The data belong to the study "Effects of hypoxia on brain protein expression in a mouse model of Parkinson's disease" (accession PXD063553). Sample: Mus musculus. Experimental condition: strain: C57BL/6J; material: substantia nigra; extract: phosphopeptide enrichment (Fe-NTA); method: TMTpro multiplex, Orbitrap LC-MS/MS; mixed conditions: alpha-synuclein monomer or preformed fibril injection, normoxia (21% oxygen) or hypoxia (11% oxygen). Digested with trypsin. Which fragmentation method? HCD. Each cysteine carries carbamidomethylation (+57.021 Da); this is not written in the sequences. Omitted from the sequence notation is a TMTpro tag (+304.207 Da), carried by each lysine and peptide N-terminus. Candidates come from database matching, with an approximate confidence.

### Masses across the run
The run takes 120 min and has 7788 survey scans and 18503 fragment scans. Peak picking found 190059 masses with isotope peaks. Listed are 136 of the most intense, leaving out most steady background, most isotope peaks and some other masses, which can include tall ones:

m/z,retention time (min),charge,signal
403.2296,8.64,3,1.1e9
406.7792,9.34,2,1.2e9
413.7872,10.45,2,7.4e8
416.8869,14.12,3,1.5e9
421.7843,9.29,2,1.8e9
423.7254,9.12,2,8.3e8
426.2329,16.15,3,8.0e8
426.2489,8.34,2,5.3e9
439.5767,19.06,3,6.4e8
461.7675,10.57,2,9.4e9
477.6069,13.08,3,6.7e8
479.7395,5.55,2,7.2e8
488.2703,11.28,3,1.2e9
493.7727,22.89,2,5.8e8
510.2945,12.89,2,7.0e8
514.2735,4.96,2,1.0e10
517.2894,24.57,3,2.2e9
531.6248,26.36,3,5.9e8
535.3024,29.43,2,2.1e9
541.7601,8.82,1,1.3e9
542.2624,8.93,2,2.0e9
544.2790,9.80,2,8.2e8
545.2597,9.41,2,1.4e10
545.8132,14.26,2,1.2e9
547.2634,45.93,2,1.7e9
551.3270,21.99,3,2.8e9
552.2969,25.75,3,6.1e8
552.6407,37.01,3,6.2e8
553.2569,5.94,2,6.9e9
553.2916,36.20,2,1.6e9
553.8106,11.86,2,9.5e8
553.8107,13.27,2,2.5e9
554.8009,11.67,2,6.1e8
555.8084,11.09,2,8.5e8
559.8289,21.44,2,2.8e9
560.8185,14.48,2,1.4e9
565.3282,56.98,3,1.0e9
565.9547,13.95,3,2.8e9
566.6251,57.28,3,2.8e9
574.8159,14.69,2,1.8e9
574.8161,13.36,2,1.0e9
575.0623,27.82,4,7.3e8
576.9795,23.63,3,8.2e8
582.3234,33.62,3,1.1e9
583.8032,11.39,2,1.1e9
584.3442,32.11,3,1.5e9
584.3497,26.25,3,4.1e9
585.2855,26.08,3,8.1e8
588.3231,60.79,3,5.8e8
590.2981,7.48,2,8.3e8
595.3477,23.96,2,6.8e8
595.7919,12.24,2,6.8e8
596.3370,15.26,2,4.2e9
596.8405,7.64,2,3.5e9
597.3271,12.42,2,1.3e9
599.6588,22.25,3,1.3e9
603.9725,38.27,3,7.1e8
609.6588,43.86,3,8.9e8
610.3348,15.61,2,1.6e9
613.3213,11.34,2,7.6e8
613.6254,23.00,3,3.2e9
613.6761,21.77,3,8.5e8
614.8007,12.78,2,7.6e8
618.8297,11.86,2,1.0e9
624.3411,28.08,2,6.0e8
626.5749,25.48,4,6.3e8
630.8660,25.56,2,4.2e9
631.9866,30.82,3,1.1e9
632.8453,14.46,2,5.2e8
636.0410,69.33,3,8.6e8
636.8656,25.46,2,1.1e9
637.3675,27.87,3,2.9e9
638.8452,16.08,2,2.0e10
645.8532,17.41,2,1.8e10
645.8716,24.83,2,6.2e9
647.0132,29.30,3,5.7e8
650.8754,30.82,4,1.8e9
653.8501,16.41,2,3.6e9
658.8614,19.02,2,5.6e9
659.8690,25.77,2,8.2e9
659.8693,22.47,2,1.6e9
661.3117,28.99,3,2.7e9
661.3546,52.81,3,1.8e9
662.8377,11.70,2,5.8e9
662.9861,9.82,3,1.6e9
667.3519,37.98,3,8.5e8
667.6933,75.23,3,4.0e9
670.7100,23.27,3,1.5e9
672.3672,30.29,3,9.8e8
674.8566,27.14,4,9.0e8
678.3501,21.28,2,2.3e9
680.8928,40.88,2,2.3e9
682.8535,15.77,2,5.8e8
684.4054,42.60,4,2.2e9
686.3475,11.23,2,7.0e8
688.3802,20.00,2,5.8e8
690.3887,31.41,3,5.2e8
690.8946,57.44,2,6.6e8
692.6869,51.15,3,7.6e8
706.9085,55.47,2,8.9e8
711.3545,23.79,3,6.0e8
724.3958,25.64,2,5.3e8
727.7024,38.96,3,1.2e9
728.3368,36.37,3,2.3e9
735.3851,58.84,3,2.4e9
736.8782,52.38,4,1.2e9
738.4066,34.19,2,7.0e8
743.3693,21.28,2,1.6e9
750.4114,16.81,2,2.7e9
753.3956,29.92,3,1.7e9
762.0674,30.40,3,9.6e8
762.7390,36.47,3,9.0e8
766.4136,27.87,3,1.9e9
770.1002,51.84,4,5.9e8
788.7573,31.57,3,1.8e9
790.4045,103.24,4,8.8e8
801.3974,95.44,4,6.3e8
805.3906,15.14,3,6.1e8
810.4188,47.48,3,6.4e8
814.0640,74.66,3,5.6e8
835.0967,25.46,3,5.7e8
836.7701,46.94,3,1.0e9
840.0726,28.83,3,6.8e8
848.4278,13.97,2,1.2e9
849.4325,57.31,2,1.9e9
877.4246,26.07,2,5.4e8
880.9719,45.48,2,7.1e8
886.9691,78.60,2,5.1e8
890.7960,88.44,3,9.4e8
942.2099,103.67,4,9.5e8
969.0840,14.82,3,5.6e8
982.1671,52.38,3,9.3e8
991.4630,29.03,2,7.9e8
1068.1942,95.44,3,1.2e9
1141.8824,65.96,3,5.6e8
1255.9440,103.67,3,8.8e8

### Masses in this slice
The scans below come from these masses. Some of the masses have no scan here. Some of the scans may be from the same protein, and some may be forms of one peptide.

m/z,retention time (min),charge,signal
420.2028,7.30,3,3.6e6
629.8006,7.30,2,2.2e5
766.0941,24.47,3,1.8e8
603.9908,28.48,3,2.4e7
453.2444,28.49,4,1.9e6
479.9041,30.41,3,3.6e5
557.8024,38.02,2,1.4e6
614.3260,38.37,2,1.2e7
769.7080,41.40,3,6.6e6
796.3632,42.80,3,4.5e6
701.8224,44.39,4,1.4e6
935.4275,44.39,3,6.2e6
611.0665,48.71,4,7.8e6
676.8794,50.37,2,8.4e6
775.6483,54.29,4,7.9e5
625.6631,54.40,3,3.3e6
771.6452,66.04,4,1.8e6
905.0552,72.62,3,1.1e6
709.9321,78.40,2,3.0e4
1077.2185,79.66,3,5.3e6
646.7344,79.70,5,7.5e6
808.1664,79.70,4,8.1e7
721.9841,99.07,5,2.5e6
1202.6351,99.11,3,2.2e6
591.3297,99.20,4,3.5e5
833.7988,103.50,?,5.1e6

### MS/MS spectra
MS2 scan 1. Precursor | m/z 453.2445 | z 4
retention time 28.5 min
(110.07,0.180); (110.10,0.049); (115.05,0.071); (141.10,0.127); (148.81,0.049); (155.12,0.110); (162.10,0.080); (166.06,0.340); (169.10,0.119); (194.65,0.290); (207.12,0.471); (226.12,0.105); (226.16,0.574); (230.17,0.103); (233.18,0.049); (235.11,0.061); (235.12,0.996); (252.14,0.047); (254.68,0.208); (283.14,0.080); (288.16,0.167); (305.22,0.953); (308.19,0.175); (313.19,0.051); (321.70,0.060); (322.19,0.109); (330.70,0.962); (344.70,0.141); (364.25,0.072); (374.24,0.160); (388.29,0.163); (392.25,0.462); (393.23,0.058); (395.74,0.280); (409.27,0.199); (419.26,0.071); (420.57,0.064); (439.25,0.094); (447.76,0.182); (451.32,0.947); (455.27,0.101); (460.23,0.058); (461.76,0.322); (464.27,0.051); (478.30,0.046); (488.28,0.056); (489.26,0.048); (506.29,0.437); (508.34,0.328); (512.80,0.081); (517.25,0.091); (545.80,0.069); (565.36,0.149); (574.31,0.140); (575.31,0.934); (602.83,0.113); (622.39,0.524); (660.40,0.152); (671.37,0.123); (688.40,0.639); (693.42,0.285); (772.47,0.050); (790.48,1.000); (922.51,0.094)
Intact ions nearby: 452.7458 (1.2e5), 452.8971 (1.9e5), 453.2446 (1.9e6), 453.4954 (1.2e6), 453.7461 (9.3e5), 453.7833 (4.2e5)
Annotated peaks: 110.07: imm H; 115.05: GG internal; 141.10: PA-CO internal; 169.10: PA internal; 207.12: PH-CO internal; 226.12: PAG internal; 226.16: y1++; 235.12: PH internal; 254.68: y2++; 283.14: PAGG internal; 305.22: whole tag; 364.25: a1; 392.25: b1; 395.74: y6++; 451.32: y1; 460.23: PHPAG internal; 461.76: b6-H3PO4++; 464.27: y7++; 478.30: a2; 488.28: b2-H2O; 489.26: b2-NH3; 506.29: b2; 508.34: y2; 512.80: y8++; 517.25: PHPAGG internal; 545.80: b8-H3PO4++; 565.36: y3; 574.31: b9-H3PO4++; 575.31: b3-H3PO4; 602.83: b10-H3PO4++; 622.39: y4; 688.40: b4-H3PO4; 693.42: y5; 790.48: y6; 922.51: b6-H3PO4
Candidate peptides: {"SNS[Phospho]LPHPAGGGK": 0.99}

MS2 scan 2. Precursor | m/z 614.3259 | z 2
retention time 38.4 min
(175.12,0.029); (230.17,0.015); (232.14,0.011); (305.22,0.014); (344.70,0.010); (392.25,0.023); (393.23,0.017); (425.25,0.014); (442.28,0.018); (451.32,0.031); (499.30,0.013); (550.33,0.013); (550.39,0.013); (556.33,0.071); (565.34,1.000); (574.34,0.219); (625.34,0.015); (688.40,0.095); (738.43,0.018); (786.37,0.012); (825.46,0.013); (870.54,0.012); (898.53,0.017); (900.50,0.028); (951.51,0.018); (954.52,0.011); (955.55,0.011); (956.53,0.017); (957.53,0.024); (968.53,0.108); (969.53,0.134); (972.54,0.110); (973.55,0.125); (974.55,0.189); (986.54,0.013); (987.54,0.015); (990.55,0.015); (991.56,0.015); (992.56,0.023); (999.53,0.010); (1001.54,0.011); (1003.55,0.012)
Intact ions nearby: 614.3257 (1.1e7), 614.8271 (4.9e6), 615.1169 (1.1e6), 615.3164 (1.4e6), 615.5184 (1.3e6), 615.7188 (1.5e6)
Annotated peaks: 175.12: y1; 232.14: y2; 305.22: whole tag; 392.25: b1; 425.25: y4-NH3; 442.28: y4; 499.30: y5; 556.33: y6; 565.34: p-H3PO4++; 625.34: y7-H3PO4; 688.40: b5-H3PO4; 738.43: y8-H3PO4; 786.37: b5; 898.53: b7-H3PO4; 955.55: b8-H3PO4
Candidate peptides: {"SLS[Phospho]GGPLGR": 0.98}

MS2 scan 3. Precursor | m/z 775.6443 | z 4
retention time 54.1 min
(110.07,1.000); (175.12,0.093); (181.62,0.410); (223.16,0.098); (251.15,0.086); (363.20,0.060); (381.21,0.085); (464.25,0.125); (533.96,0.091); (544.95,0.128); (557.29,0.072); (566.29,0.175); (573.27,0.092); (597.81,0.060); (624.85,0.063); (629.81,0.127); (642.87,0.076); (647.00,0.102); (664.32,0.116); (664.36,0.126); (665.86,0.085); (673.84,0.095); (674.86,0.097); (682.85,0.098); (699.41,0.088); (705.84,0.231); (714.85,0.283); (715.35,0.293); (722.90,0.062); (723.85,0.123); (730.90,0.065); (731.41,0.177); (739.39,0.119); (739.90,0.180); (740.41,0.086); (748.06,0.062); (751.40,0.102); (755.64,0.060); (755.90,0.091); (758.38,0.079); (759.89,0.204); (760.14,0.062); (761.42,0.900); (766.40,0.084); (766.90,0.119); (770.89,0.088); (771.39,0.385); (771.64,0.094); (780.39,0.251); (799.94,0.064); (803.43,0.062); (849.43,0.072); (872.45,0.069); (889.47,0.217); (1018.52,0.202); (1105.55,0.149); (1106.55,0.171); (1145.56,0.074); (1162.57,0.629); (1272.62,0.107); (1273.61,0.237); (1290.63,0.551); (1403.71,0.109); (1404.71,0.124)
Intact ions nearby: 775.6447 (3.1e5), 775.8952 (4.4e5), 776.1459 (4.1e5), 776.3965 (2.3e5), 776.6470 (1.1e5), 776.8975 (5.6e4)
Annotated peaks: 110.07: imm H; 175.12: y1; 223.16: LH-CO internal; 251.15: LH internal; 363.20: y3; 381.21: y7++; 464.25: y4; 566.29: b11+++; 573.27: b6++; 629.81: b7++; 664.32: b8-H2O++; 664.36: y6; 674.86: b9-H3PO4++; 714.85: b9-H2O++; 715.35: b9-H2O++ iso1; 723.85: b9++; 731.41: b10-H3PO4++; 761.42: y7; 770.89: y14++; 771.39: p-NH3++++; 771.64: p-NH3++++ iso1; 780.39: b10++; 799.94: b11-H3PO4++; 872.45: y8-NH3; 889.47: y8; 1018.52: y9; 1105.55: y10; 1106.55: y10 iso1; 1162.57: y11; 1272.62: y12-H2O; 1273.61: y12-NH3; 1290.63: y12; 1403.71: y13; 1404.71: y13 iso1
Candidate peptides: {"LRS[Phospho]M[Oxidation]QELSTLHIQGSEQPSLTTSR": 0.98}

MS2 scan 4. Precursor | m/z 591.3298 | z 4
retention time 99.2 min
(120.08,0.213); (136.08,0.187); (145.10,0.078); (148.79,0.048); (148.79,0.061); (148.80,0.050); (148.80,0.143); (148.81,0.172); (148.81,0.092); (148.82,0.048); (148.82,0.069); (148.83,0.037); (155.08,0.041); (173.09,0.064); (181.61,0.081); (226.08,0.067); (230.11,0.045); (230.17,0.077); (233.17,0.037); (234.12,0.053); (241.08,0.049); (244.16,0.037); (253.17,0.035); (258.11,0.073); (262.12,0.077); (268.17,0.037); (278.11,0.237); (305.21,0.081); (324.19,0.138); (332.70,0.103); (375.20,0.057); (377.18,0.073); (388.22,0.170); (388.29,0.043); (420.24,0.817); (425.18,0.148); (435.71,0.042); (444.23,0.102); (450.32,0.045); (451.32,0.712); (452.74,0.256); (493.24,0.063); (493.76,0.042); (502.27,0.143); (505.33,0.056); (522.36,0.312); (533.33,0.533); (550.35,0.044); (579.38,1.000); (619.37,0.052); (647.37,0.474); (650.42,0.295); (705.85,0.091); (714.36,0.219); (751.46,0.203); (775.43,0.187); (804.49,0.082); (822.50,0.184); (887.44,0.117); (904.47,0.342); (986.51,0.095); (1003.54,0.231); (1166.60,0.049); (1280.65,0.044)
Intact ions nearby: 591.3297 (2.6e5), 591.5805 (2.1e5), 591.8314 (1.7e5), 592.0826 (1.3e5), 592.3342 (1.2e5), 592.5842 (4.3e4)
Annotated peaks: 120.08: imm F; 136.08: imm Y; 145.10: AT-CO internal; 155.08: AT-H2O internal; 173.09: AT internal; 230.11: TAG internal; 234.12: NF-CO internal; 253.17: y2-NH3++; 258.11: QE internal; 262.12: NF internal; 278.11: YN internal; 305.21: whole tag; 375.20: NFL internal; 377.18: VYN internal; 420.24: b1; 425.18: YNF internal; 451.32: y1; 505.33: a2; 522.36: y2; 533.33: b2; 579.38: y3; 619.37: a3; 647.37: b3; 650.42: y4; 751.46: y5; 775.43: b4; 804.49: y6-H2O; 822.50: y6; 887.44: b5-NH3; 904.47: b5; 986.51: b6-NH3; 1003.54: b6; 1166.60: b7; 1280.65: b8
Candidate peptides: {"DINQEVYNFLATAGAK": 0.99}

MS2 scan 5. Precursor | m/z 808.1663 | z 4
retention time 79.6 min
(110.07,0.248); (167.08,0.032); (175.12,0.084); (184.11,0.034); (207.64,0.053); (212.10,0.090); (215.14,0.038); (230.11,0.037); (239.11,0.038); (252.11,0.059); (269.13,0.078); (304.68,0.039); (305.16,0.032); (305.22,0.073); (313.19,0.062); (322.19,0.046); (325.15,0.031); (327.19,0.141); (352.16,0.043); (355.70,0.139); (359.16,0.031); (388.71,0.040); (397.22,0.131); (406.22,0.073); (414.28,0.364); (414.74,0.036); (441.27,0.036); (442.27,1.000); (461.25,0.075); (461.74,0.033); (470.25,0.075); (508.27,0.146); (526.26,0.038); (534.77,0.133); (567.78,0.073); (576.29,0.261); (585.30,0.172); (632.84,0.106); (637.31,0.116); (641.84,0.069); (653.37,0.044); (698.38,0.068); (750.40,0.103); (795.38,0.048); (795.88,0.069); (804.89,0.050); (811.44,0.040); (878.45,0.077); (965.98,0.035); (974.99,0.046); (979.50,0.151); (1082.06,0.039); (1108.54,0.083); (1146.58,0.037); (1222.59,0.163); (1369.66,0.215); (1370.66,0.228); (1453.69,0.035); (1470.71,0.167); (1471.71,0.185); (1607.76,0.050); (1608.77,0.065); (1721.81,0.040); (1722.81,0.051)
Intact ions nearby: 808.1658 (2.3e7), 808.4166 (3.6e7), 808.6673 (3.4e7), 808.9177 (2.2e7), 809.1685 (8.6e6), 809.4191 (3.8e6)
Annotated peaks: 110.07: imm H; 175.12: y1; 184.11: PN-CO internal; 212.10: PN internal; 215.14: TI internal; 230.11: TQ internal; 239.11: HT internal; 252.11: NH internal; 269.13: PNG internal; 305.16: y2-NH3; 305.22: whole tag; 322.19: y2; 327.19: b3++; 355.70: b4++; 359.16: TQE internal; 397.22: b5-H2O++; 406.22: b5++; 414.28: a1; 442.27: b1; 461.25: b6-H2O++; 461.74: b6-NH3++; 470.25: b6++; 508.27: y3; 526.26: b7-NH3++; 534.77: b7++; 576.29: b8-H2O++; 585.30: b8++; 632.84: b9-H2O++; 637.31: y4; 641.84: b9++; 653.37: b3; 698.38: b10++; 750.40: y5; 795.38: y12-H2O++; 795.88: y12-H2O++ iso1; 811.44: b5; 878.45: y6; 965.98: y15-NH3++; 979.50: y7; 1108.54: y8; 1222.59: y9; 1369.66: y10; 1370.66: y10 iso1; 1470.71: y11; 1471.71: y11 iso1; 1607.76: y12; 1608.77: y12 iso1; 1721.81: y13; 1722.81: y13 iso1
Candidate peptides: {"HPNGTQETILLNHTFNETQIEWFR": 0.99}

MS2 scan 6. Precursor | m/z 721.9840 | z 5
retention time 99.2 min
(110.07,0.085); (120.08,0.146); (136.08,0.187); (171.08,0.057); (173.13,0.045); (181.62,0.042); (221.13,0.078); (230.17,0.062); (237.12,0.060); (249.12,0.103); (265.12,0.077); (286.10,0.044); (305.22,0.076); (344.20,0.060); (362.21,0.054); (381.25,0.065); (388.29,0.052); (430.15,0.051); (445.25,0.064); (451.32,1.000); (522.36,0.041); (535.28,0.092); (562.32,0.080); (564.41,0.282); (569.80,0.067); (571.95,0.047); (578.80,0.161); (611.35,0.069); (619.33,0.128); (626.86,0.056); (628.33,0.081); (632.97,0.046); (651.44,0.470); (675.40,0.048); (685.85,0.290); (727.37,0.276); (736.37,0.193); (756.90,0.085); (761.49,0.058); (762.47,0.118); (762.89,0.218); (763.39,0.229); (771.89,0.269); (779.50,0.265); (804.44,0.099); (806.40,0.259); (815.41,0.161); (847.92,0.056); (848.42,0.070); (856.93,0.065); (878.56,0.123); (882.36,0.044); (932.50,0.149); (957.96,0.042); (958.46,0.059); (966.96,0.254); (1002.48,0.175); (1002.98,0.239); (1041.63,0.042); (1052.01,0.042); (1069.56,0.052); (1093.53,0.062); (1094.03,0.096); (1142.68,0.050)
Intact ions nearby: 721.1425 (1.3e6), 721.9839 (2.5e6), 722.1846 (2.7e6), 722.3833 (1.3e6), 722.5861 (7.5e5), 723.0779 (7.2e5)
Annotated peaks: 110.07: imm H; 120.08: imm F; 136.08: imm Y; 221.13: TF-CO internal; 237.12: TY-CO internal; 249.12: TF internal; 265.12: TY internal; 305.22: whole tag; 344.20: TFI-H2O internal; 362.21: TFI internal; 381.25: y4-H2O++; 451.32: y1; 535.28: b6++; 562.32: b2; 564.41: y2; 569.80: b7-H2O++; 578.80: b7++; 619.33: b8-H2O++; 628.33: b8++; 651.44: y3; 675.40: b3; 685.85: b9++; 727.37: b10-H2O++; 736.37: b10++; 761.49: y4-H2O; 762.47: y4-NH3; 762.89: b11-H2O++; 763.39: b11-H2O++ iso1; 771.89: b11++; 779.50: y4; 804.44: b4; 806.40: b12-H2O++; 815.41: b12++; 856.93: b13-H2O++; 878.56: y5; 932.50: b5; 957.96: b15-H2O++; 958.46: b15-NH3++; 966.96: b15++; 1002.48: b16++; 1002.98: b16++ iso1; 1041.63: y6; 1052.01: b17++; 1069.56: b6; 1093.53: b18-H2O++; 1094.03: b18-NH3++; 1142.68: y7
Candidate peptides: {"QELEQHSVDTASTSDAVTFITYVQSLK": 0.99}

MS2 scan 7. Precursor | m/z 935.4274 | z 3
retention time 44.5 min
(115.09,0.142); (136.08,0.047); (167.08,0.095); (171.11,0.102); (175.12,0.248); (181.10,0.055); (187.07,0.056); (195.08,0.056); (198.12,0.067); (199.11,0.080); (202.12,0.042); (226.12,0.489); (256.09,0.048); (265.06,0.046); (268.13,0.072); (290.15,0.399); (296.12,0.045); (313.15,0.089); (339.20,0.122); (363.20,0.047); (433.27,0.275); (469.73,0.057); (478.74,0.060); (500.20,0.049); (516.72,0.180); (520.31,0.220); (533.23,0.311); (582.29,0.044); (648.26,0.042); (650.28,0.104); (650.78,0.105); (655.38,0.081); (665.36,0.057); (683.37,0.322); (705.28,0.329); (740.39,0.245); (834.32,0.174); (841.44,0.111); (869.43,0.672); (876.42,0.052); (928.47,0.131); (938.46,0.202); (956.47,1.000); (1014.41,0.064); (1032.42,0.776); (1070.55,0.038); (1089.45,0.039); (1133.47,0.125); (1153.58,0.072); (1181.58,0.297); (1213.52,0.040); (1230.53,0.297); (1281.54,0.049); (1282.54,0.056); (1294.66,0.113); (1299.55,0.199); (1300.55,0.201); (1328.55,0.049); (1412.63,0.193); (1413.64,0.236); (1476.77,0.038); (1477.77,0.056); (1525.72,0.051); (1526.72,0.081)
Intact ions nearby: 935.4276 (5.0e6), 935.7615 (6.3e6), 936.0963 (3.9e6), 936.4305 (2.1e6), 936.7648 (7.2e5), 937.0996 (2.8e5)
Annotated peaks: 136.08: imm Y; 171.11: PT-CO internal; 175.12: y1; 181.10: PT-H2O internal; 187.07: GE internal; 198.12: PQ-CO internal; 199.11: PT internal; 226.12: PQ internal; 265.06: S[Phospho]P internal; 290.15: y2; 313.15: SPQ internal; 339.20: PQL internal; 433.27: b1; 500.20: PTEGD internal; 516.72: y9++; 520.31: b2; 533.23: y4; 648.26: y5; 650.28: y12-H3PO4++; 650.78: y12-H3PO4++ iso1; 655.38: a3; 665.36: b3-H2O; 683.37: b3; 705.28: y6; 740.39: b4; 834.32: y7; 841.44: a5; 869.43: b5; 928.47: a6; 938.46: b6-H2O; 956.47: b6; 1014.41: y9-H2O; 1032.42: y9; 1133.47: y10; 1153.58: a8; 1181.58: b8; 1230.53: y11; 1294.66: b9; 1299.55: y12-H3PO4; 1300.55: y12-H3PO4 iso1; 1412.63: y13-H3PO4; 1413.64: y13-H3PO4 iso1; 1476.77: b11-H3PO4; 1477.77: b11-H3PO4 iso1; 1525.72: y14-H3PO4; 1526.72: y14-H3PO4 iso1
Candidate peptides: {"QSYGESPQLLS[Phospho]PTPTEGDQDDR": 0.99}

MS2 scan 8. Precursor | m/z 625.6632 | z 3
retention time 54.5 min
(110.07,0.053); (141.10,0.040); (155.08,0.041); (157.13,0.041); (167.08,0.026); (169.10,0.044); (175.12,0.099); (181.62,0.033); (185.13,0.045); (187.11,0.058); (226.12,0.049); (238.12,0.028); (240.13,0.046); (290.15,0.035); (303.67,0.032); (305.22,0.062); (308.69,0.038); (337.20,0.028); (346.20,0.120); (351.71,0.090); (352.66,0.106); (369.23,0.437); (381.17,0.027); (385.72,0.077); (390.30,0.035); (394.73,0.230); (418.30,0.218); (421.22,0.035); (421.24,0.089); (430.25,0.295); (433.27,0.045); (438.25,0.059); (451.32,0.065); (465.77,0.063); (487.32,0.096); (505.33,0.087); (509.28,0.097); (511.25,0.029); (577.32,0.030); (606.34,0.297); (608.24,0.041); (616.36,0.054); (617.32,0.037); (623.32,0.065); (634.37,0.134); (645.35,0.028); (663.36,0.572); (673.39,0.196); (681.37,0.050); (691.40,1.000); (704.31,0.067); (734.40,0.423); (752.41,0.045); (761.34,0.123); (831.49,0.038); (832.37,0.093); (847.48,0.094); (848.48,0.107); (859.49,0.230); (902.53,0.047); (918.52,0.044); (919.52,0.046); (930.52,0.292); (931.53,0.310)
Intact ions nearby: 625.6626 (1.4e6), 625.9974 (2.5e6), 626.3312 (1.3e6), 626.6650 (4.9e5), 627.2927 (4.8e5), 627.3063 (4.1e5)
Annotated peaks: 141.10: PA-CO internal; 155.08: GP internal; 157.13: AL-CO internal; 169.10: PA internal; 175.12: y1; 185.13: AL internal; 226.12: GPA internal; 240.13: PAA internal; 303.67: y6-H3PO4++; 305.22: whole tag; 352.66: y6++; 369.23: y3; 381.17: y7++; 390.30: a1; 418.30: b1; 438.25: y4-H3PO4; 487.32: b2-H2O; 505.33: b2; 509.28: y5-H3PO4; 606.34: y6-H3PO4; 616.36: b3-H2O; 634.37: b3; 663.36: y7-H3PO4; 673.39: b4-H2O; 691.40: b4; 704.31: y6; 734.40: y8-H3PO4; 761.34: y7; 831.49: a6; 832.37: y8; 847.48: y9-H3PO4; 859.49: b6; 902.53: a7; 918.52: y10-H3PO4; 919.52: y10-H3PO4 iso1; 930.52: b7; 931.53: b7 iso1
Candidate peptides: {"LSEGPAALAGPAS[Phospho]PPR": 0.99}

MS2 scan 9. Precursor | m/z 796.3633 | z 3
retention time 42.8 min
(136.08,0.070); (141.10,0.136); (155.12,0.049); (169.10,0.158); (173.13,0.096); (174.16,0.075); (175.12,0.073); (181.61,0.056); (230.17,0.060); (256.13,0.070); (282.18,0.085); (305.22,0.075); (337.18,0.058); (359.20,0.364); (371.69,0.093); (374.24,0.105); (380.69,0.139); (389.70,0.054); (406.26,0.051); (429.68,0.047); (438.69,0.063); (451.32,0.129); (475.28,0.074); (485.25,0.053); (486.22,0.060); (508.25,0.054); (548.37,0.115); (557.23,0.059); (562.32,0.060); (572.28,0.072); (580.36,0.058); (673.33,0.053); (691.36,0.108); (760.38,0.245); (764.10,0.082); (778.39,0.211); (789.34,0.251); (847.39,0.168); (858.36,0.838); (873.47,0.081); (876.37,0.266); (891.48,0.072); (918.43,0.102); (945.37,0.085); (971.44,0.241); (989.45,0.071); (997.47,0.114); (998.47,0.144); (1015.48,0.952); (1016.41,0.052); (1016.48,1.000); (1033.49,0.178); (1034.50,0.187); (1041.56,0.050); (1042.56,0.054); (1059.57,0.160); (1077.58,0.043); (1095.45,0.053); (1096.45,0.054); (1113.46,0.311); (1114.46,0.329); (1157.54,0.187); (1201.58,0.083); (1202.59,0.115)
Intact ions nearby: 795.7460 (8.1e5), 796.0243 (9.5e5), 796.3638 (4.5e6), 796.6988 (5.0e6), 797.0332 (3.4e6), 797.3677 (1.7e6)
Annotated peaks: 141.10: PA-CO internal; 169.10: PA internal; 175.12: y1; 256.13: PAS internal; 305.22: whole tag; 359.20: y3; 406.26: b1; 475.28: b2-H3PO4; 485.25: y5-H3PO4; 508.25: y11-H3PO4++; 557.23: y11++; 562.32: b3-H3PO4; 572.28: y6-H3PO4; 673.33: y7-H3PO4; 691.36: b4-H3PO4; 778.39: b5-H3PO4; 789.34: b4; 847.39: y9-H3PO4; 858.36: b5-H2O; 876.37: b5; 891.48: b6-H3PO4; 918.43: y10-H3PO4; 945.37: y9; 971.44: b6-H2O; 989.45: b6; 1015.48: y11-H3PO4; 1016.41: y10; 1016.48: y11-H3PO4 iso1; 1077.58: b8-H3PO4; 1095.45: y11-H2O; 1096.45: y11-H2O iso1; 1113.46: y11; 1114.46: y11 iso1; 1157.54: b8-H2O; 1201.58: y13-H3PO4; 1202.59: y13-H3PO4 iso1
Candidate peptides: {"TS[Phospho]SESIVSVPASSTSGS[Phospho]PSR": 0.70, "TSS[Phospho]ESIVSVPASSTSGS[Phospho]PSR": 0.25}
The peaks do not settle the modification site.

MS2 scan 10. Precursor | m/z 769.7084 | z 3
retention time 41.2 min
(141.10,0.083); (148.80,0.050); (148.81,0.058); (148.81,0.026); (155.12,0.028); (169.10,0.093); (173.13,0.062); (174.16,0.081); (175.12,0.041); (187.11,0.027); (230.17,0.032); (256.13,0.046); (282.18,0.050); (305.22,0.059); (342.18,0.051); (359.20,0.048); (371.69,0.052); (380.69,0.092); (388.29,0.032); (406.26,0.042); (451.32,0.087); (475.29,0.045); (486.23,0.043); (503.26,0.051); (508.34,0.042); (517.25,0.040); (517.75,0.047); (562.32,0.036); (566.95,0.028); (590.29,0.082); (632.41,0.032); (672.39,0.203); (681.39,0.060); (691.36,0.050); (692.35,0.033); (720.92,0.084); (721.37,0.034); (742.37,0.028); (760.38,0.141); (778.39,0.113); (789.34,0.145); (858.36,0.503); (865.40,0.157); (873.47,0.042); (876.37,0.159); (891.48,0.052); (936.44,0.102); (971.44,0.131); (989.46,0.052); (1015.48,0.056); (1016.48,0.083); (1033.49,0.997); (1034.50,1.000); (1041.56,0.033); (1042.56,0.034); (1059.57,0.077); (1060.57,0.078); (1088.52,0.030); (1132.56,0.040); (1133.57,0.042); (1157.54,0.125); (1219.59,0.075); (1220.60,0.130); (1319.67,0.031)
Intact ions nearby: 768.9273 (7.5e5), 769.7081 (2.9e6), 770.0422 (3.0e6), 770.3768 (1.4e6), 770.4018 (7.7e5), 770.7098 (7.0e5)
Annotated peaks: 141.10: PA-CO internal; 169.10: PA internal; 175.12: y1; 187.11: VS internal; 256.13: PAS internal; 305.22: whole tag; 342.18: y3-NH3; 359.20: y3; 406.26: b1; 475.29: b2-H3PO4; 503.26: y5; 517.25: y11++; 517.75: y11++ iso1; 562.32: b3-H3PO4; 590.29: y6; 691.36: b4-H3PO4; 778.39: b5-H3PO4; 789.34: b4; 858.36: b5-H2O; 865.40: y9; 876.37: b5; 891.48: b6-H3PO4; 936.44: y10; 971.44: b6-H2O; 989.46: b6; 1015.48: y11-H2O; 1033.49: y11; 1034.50: y11 iso1; 1088.52: b7; 1132.56: y12; 1133.57: y12 iso1; 1157.54: b8-H2O; 1219.59: y13
Candidate peptides: {"TS[Phospho]SESIVSVPASSTSGSPSR": 0.80, "TSS[Phospho]ESIVSVPASSTSGSPSR": 0.20}
The peaks do not settle the modification site.

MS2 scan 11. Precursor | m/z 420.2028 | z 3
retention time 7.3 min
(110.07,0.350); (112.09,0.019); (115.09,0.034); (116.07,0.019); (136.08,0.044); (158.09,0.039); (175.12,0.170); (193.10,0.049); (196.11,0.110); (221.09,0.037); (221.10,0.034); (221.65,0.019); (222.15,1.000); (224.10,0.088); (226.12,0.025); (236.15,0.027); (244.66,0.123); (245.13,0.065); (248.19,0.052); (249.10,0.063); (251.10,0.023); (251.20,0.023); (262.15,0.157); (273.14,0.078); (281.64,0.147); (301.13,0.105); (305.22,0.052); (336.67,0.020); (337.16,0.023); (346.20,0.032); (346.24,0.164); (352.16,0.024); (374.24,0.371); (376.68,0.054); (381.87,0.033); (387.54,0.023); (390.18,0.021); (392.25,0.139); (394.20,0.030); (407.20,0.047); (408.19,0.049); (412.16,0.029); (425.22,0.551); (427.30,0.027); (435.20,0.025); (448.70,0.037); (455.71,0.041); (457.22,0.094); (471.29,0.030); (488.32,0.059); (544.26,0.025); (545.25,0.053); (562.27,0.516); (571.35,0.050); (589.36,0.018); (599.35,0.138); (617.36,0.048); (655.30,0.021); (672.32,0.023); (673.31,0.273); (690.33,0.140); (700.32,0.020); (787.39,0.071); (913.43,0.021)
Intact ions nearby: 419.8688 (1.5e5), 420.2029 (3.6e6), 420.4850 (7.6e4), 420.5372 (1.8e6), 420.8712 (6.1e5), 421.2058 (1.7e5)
Annotated peaks: 110.07: imm H; 112.09: imm R-NH3; 136.08: imm Y; 158.09: y1-NH3; 175.12: y1; 226.12: PQ internal; 245.13: y2-NH3; 251.10: YS internal; 262.15: y2; 273.14: HY-CO internal; 281.64: y4++; 301.13: HY internal; 305.22: whole tag; 336.67: y5-H2O++; 337.16: y5-NH3++; 387.54: p-H3PO4+++; 394.20: y6++; 407.20: y3-H2O; 408.19: y3-NH3; 425.22: y3; 471.29: b2-H3PO4; 544.26: y4-H2O; 545.25: y4-NH3; 562.27: y4; 599.35: b3-H3PO4; 672.32: y5-H2O; 673.31: y5-NH3; 690.33: y5; 787.39: y6
Candidate peptides: {"S[Phospho]PQHYSR": 0.99}

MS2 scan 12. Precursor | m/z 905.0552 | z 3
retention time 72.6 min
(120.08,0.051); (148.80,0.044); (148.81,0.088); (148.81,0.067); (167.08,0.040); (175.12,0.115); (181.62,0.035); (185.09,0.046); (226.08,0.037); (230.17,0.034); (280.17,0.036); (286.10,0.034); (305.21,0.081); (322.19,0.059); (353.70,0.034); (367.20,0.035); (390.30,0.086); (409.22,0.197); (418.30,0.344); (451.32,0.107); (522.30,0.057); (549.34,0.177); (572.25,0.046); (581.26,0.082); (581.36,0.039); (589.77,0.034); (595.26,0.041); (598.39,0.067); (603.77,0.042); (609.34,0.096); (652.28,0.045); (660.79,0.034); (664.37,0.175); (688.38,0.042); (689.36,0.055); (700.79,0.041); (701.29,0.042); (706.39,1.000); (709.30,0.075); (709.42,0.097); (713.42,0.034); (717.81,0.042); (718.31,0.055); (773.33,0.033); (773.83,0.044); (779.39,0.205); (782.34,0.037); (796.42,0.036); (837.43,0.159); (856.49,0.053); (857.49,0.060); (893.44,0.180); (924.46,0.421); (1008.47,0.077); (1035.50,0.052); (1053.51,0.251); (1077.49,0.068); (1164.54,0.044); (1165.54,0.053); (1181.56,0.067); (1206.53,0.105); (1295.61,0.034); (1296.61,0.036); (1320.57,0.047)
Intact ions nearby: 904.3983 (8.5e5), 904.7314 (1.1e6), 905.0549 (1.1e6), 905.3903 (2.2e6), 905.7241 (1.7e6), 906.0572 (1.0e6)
Annotated peaks: 120.08: imm F; 167.08: PS-H2O internal; 175.12: y1; 185.09: PS internal; 305.21: whole tag; 322.19: y2; 353.70: y6++; 390.30: a1; 409.22: y3; 418.30: b1; 522.30: y4; 549.34: b2; 609.34: y5; 664.37: b3; 688.38: y6-H2O; 689.36: y6-NH3; 706.39: y6; 779.39: b4; 837.43: y7; 893.44: b5; 924.46: y8; 1008.47: b6; 1035.50: y9-H2O; 1053.51: y9; 1077.49: b7-H3PO4; 1164.54: y10-NH3; 1165.54: y10-NH3 iso1; 1181.56: y10; 1206.53: b8-H3PO4; 1295.61: y11; 1296.61: y11 iso1; 1320.57: b9-H3PO4
Candidate peptides: {"LMDDNDS[Phospho]ENNQESMPSLSFR": 0.99}

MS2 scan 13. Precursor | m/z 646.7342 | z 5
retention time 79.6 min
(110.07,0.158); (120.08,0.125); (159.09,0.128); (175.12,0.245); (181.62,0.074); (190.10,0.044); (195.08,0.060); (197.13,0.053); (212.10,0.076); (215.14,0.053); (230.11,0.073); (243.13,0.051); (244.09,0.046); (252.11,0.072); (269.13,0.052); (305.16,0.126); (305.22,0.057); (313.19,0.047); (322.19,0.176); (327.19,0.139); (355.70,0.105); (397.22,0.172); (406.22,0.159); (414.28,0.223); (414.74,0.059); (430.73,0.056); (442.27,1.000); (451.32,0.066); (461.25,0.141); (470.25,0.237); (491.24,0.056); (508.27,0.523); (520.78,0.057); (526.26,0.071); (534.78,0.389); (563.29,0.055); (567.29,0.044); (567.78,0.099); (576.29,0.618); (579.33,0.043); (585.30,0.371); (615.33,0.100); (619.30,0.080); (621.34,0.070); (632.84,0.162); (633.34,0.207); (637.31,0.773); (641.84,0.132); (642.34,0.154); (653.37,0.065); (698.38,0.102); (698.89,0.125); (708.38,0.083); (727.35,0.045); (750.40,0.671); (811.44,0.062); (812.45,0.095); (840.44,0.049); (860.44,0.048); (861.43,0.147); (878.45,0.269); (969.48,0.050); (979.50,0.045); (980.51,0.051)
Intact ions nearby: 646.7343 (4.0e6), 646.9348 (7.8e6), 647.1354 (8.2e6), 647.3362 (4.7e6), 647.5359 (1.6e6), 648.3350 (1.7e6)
Same neutral mass as scan 5, at another charge and at about the same time. Recurring here: scan 5's b10++, y1, y2, y3, y4, y5, y6 and y7.
Annotated peaks: 110.07: imm H; 120.08: imm F; 159.09: imm W; 175.12: y1; 197.13: TI-H2O internal; 212.10: PN internal; 215.14: TI internal; 230.11: TQ internal; 243.13: IE internal; 244.09: NE internal; 252.11: NH internal; 269.13: PNG internal; 305.16: y2-NH3; 305.22: whole tag; 322.19: y2; 327.19: b3++; 355.70: b4++; 397.22: b5-H2O++; 406.22: b5++; 414.28: a1; 430.73: y6-H2O++; 442.27: b1; 461.25: b6-H2O++; 470.25: b6++; 491.24: y3-NH3; 508.27: y3; 526.26: b7-NH3++; 534.78: b7++; 576.29: b8-H2O++; 585.30: b8++; 619.30: y4-H2O; 632.84: b9-H2O++; 633.34: b9-H2O++ iso1; 637.31: y4; 641.84: b9++; 642.34: b9++ iso1; 653.37: b3; 698.38: b10++; 698.89: b10++ iso1; 750.40: y5; 811.44: b5; 860.44: y6-H2O; 861.43: y6-NH3; 878.45: y6; 979.50: y7; 980.51: y7 iso1
Candidate peptides: {"HPNGTQETILLNHTFNETQIEWFR": 0.99}

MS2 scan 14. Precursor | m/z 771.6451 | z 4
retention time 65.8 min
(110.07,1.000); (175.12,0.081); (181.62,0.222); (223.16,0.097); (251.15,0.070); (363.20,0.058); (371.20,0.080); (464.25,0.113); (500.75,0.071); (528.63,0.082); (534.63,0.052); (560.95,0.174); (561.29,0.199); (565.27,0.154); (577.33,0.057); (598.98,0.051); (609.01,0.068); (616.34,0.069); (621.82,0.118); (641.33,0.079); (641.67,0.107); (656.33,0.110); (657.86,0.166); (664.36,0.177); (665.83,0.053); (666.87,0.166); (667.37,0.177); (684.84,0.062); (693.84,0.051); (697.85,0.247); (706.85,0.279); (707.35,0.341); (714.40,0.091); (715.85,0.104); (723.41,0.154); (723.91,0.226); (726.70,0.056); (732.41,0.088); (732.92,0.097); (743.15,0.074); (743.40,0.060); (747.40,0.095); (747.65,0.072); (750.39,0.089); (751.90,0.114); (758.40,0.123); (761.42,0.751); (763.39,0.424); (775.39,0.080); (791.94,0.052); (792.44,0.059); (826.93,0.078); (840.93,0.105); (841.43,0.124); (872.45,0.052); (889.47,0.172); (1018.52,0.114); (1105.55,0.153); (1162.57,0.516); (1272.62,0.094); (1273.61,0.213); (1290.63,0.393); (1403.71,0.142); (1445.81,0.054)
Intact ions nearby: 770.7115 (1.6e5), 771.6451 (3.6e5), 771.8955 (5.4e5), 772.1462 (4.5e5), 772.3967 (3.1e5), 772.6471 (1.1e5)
Against scan 3, this peptide measures about 16.00 Da lighter. The peaks in common include scan 3's y6, y7, y8, y9, y10, y11, y12 and y13. Shifted by that mass, divided by the ion's charge: that scan's b6++ to 565.27, b7++ to 621.82, b9++ to 715.85, b11+++ to 560.95.
Annotated peaks: 110.07: imm H; 175.12: y1; 223.16: LH-CO internal; 251.15: LH internal; 363.20: y3; 371.20: b3++; 464.25: y4; 500.75: b5++; 560.95: b11+++; 561.29: b11+++ iso1; 565.27: b6++; 577.33: y5; 616.34: b8-H3PO4++; 621.82: b7++; 641.33: b13+++; 641.67: b13+++ iso1; 656.33: b8-H2O++; 664.36: y6; 666.87: b9-H3PO4++; 667.37: b9-H3PO4++ iso1; 693.84: y13-NH3++; 706.85: b9-H2O++; 707.35: b9-H2O++ iso1; 715.85: b9++; 723.41: b10-H3PO4++; 723.91: b10-H3PO4++ iso1; 743.40: y7-H2O; 761.42: y7; 763.39: b10-H2O++; 791.94: b11-H3PO4++; 792.44: b11-H3PO4++ iso1; 840.93: b11++; 841.43: b11++ iso1; 872.45: b4; 889.47: y8; 1018.52: y9; 1105.55: y10; 1162.57: y11; 1272.62: y12-H2O; 1273.61: y12-NH3; 1290.63: y12; 1403.71: y13; 1445.81: b10-H3PO4
Candidate peptides: {"LRS[Phospho]MQELSTLHIQGSEQPSLTTSR": 0.99}

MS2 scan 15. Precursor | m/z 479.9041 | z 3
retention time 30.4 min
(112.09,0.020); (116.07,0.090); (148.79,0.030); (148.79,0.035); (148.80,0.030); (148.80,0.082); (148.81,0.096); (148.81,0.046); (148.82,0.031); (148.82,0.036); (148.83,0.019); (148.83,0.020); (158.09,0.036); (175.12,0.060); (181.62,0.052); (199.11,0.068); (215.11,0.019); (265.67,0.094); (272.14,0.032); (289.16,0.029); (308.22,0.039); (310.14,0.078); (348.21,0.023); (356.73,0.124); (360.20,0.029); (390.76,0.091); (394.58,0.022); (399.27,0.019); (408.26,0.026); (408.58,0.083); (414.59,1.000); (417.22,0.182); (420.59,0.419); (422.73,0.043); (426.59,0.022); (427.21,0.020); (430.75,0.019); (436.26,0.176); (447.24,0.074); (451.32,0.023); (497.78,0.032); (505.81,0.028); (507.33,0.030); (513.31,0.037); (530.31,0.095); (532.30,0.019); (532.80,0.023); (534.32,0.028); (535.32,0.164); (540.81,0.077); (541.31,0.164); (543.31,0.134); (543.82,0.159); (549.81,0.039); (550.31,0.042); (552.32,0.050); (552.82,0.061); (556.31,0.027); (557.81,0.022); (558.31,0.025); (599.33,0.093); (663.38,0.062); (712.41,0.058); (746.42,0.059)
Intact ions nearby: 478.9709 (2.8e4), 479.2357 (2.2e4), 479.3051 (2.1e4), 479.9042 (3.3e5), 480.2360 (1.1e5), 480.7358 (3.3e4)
Annotated peaks: 112.09: imm R-NH3; 158.09: y1-NH3; 175.12: y1; 215.11: y2-NH3; 265.67: b2-H3PO4++; 272.14: y3-NH3; 289.16: y3; 360.20: y4; 417.22: y5; 447.24: p-H3PO4+++; 530.31: y6; 599.33: y7-H3PO4; 712.41: y8-H3PO4
Candidate peptides: {"S[Phospho]RLS[Phospho]LGAGGR": 0.99}

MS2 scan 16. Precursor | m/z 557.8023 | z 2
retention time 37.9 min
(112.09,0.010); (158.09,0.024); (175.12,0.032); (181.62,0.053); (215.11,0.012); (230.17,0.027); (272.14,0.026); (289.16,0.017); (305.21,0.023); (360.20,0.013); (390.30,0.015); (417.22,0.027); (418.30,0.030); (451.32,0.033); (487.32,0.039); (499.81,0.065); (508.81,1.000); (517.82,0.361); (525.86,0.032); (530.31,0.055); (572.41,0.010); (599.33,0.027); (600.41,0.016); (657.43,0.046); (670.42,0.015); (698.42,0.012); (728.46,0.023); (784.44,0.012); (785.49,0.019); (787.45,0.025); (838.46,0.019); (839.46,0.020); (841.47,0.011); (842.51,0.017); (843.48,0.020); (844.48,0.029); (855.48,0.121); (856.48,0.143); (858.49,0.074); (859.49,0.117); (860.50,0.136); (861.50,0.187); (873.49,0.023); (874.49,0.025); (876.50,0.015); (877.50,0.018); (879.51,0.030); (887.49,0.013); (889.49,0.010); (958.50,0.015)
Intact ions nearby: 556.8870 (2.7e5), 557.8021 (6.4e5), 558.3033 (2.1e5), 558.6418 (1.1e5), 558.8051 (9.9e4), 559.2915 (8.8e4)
Against scan 15, this peptide measures about 323.10 Da lighter. The peaks in common include scan 15's y1, y3, y4, y5 and y6.
Annotated peaks: 112.09: imm R-NH3; 158.09: y1-NH3; 175.12: y1; 215.11: y2-NH3; 272.14: y3-NH3; 289.16: y3; 305.21: whole tag; 360.20: y4; 390.30: a1; 417.22: y5; 418.30: b1; 487.32: b2-H3PO4; 508.81: p-H3PO4++; 530.31: y6; 599.33: y7-H3PO4; 600.41: b3-H3PO4; 657.43: b4-H3PO4; 728.46: b5-H3PO4; 785.49: b6-H3PO4; 842.51: b7-H3PO4
Candidate peptides: {"LS[Phospho]LGAGGR": 0.99}

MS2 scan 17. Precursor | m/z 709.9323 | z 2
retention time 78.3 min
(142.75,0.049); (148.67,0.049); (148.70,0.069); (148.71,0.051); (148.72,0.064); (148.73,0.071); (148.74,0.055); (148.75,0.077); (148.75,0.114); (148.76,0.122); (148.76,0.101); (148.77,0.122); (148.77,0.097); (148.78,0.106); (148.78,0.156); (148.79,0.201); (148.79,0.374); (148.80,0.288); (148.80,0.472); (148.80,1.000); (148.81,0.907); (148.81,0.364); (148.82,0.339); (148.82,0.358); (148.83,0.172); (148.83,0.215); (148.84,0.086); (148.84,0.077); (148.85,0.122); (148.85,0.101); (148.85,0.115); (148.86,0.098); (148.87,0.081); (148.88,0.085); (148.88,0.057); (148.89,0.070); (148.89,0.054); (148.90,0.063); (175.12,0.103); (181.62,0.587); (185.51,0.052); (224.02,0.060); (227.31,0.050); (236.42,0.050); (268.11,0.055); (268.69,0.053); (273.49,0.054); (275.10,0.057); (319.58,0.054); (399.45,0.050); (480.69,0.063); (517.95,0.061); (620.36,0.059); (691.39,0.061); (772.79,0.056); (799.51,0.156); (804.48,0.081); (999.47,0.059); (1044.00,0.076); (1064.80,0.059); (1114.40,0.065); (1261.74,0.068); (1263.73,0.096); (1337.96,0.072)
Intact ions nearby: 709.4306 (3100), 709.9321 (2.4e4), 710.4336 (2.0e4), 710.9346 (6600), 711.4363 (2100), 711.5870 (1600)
Annotated peaks: 175.12: y1; 620.36: b3; 691.39: b4; 799.51: y7; 804.48: b5
Candidate peptides: {"VTDAIVLLDR": 0.45, "something else": 0.55}

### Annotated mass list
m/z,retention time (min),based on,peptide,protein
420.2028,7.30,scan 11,S[Phospho]PQHYSR,Ablim2 (or a close relative)
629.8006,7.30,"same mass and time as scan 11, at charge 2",S[Phospho]PQHYSR,Ablim2 (or a close relative)
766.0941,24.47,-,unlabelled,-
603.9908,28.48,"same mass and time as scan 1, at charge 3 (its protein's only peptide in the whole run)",SNS[Phospho]LPHPAGGGK,Dmwd (rests on one peptide)
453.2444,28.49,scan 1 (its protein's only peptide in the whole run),SNS[Phospho]LPHPAGGGK,Dmwd (rests on one peptide)
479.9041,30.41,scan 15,S[Phospho]RLS[Phospho]LGAGGR,Tmem151a
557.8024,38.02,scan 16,LS[Phospho]LGAGGR,Tmem151a
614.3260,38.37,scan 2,SLS[Phospho]GGPLGR,Tmem151a
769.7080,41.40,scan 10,TS[Phospho]SESIVSVPASSTSGSPSR (site uncertain),Ablim2 (or a close relative)
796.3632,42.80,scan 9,TS[Phospho]SESIVSVPASSTSGS[Phospho]PSR (site uncertain),Ablim2 (or a close relative)
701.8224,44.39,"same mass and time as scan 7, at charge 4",QSYGESPQLLS[Phospho]PTPTEGDQDDR,Ablim2 (or a close relative)
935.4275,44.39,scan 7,QSYGESPQLLS[Phospho]PTPTEGDQDDR,Ablim2 (or a close relative)
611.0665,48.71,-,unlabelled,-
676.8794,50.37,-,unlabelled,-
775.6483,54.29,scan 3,LRS[Phospho]M[Oxidation]QELSTLHIQGSEQPSLTTSR,Kcnd3
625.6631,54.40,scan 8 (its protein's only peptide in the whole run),LSEGPAALAGPAS[Phospho]PPR,Rusc2 (rests on one peptide)
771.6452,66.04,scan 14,LRS[Phospho]MQELSTLHIQGSEQPSLTTSR,Kcnd3
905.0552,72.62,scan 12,LMDDNDS[Phospho]ENNQESMPSLSFR,Kcnd3
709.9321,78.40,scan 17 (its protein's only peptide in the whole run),VTDAIVLLDR (only a guess),"Umps, if the peptide is right (rests on one peptide)"
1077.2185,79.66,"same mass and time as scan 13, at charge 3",HPNGTQETILLNHTFNETQIEWFR,Aco2
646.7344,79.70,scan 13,HPNGTQETILLNHTFNETQIEWFR,Aco2
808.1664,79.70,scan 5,HPNGTQETILLNHTFNETQIEWFR,Aco2
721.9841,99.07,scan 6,QELEQHSVDTASTSDAVTFITYVQSLK,Dync1h1
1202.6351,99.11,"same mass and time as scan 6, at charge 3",QELEQHSVDTASTSDAVTFITYVQSLK,Dync1h1
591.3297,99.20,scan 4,DINQEVYNFLATAGAK,Aco2
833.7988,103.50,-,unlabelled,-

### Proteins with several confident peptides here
- Scans 2, 15 and 16: 3 peptides of Transmembrane protein 151A (Tmem151a, Q6GQT5). These scans cover residues 404-413 and 421-429 of its 468 residues.
- Scans 3, 12 and 14: 2 peptides of A-type voltage-gated potassium channel KCND3 (Kcnd3, Q9Z0V1). These scans cover residues 147-166 and 567-590 of its 655 residues.
- Scans 4, 5 and 13: 2 peptides of Aconitate hydratase, mitochondrial (Aco2, Q99KI0). These scans cover residues 145-160 and 744-767 of its 780 residues.
- Scans 7, 9, 10 and 11: 3 peptides of Isoform 4 of Actin-binding LIM protein 2 (Ablim2, Q8BL65-4). These scans cover residues 278-297, 346-367 and 394-400 of its 617 residues. Each could also come from a close relative.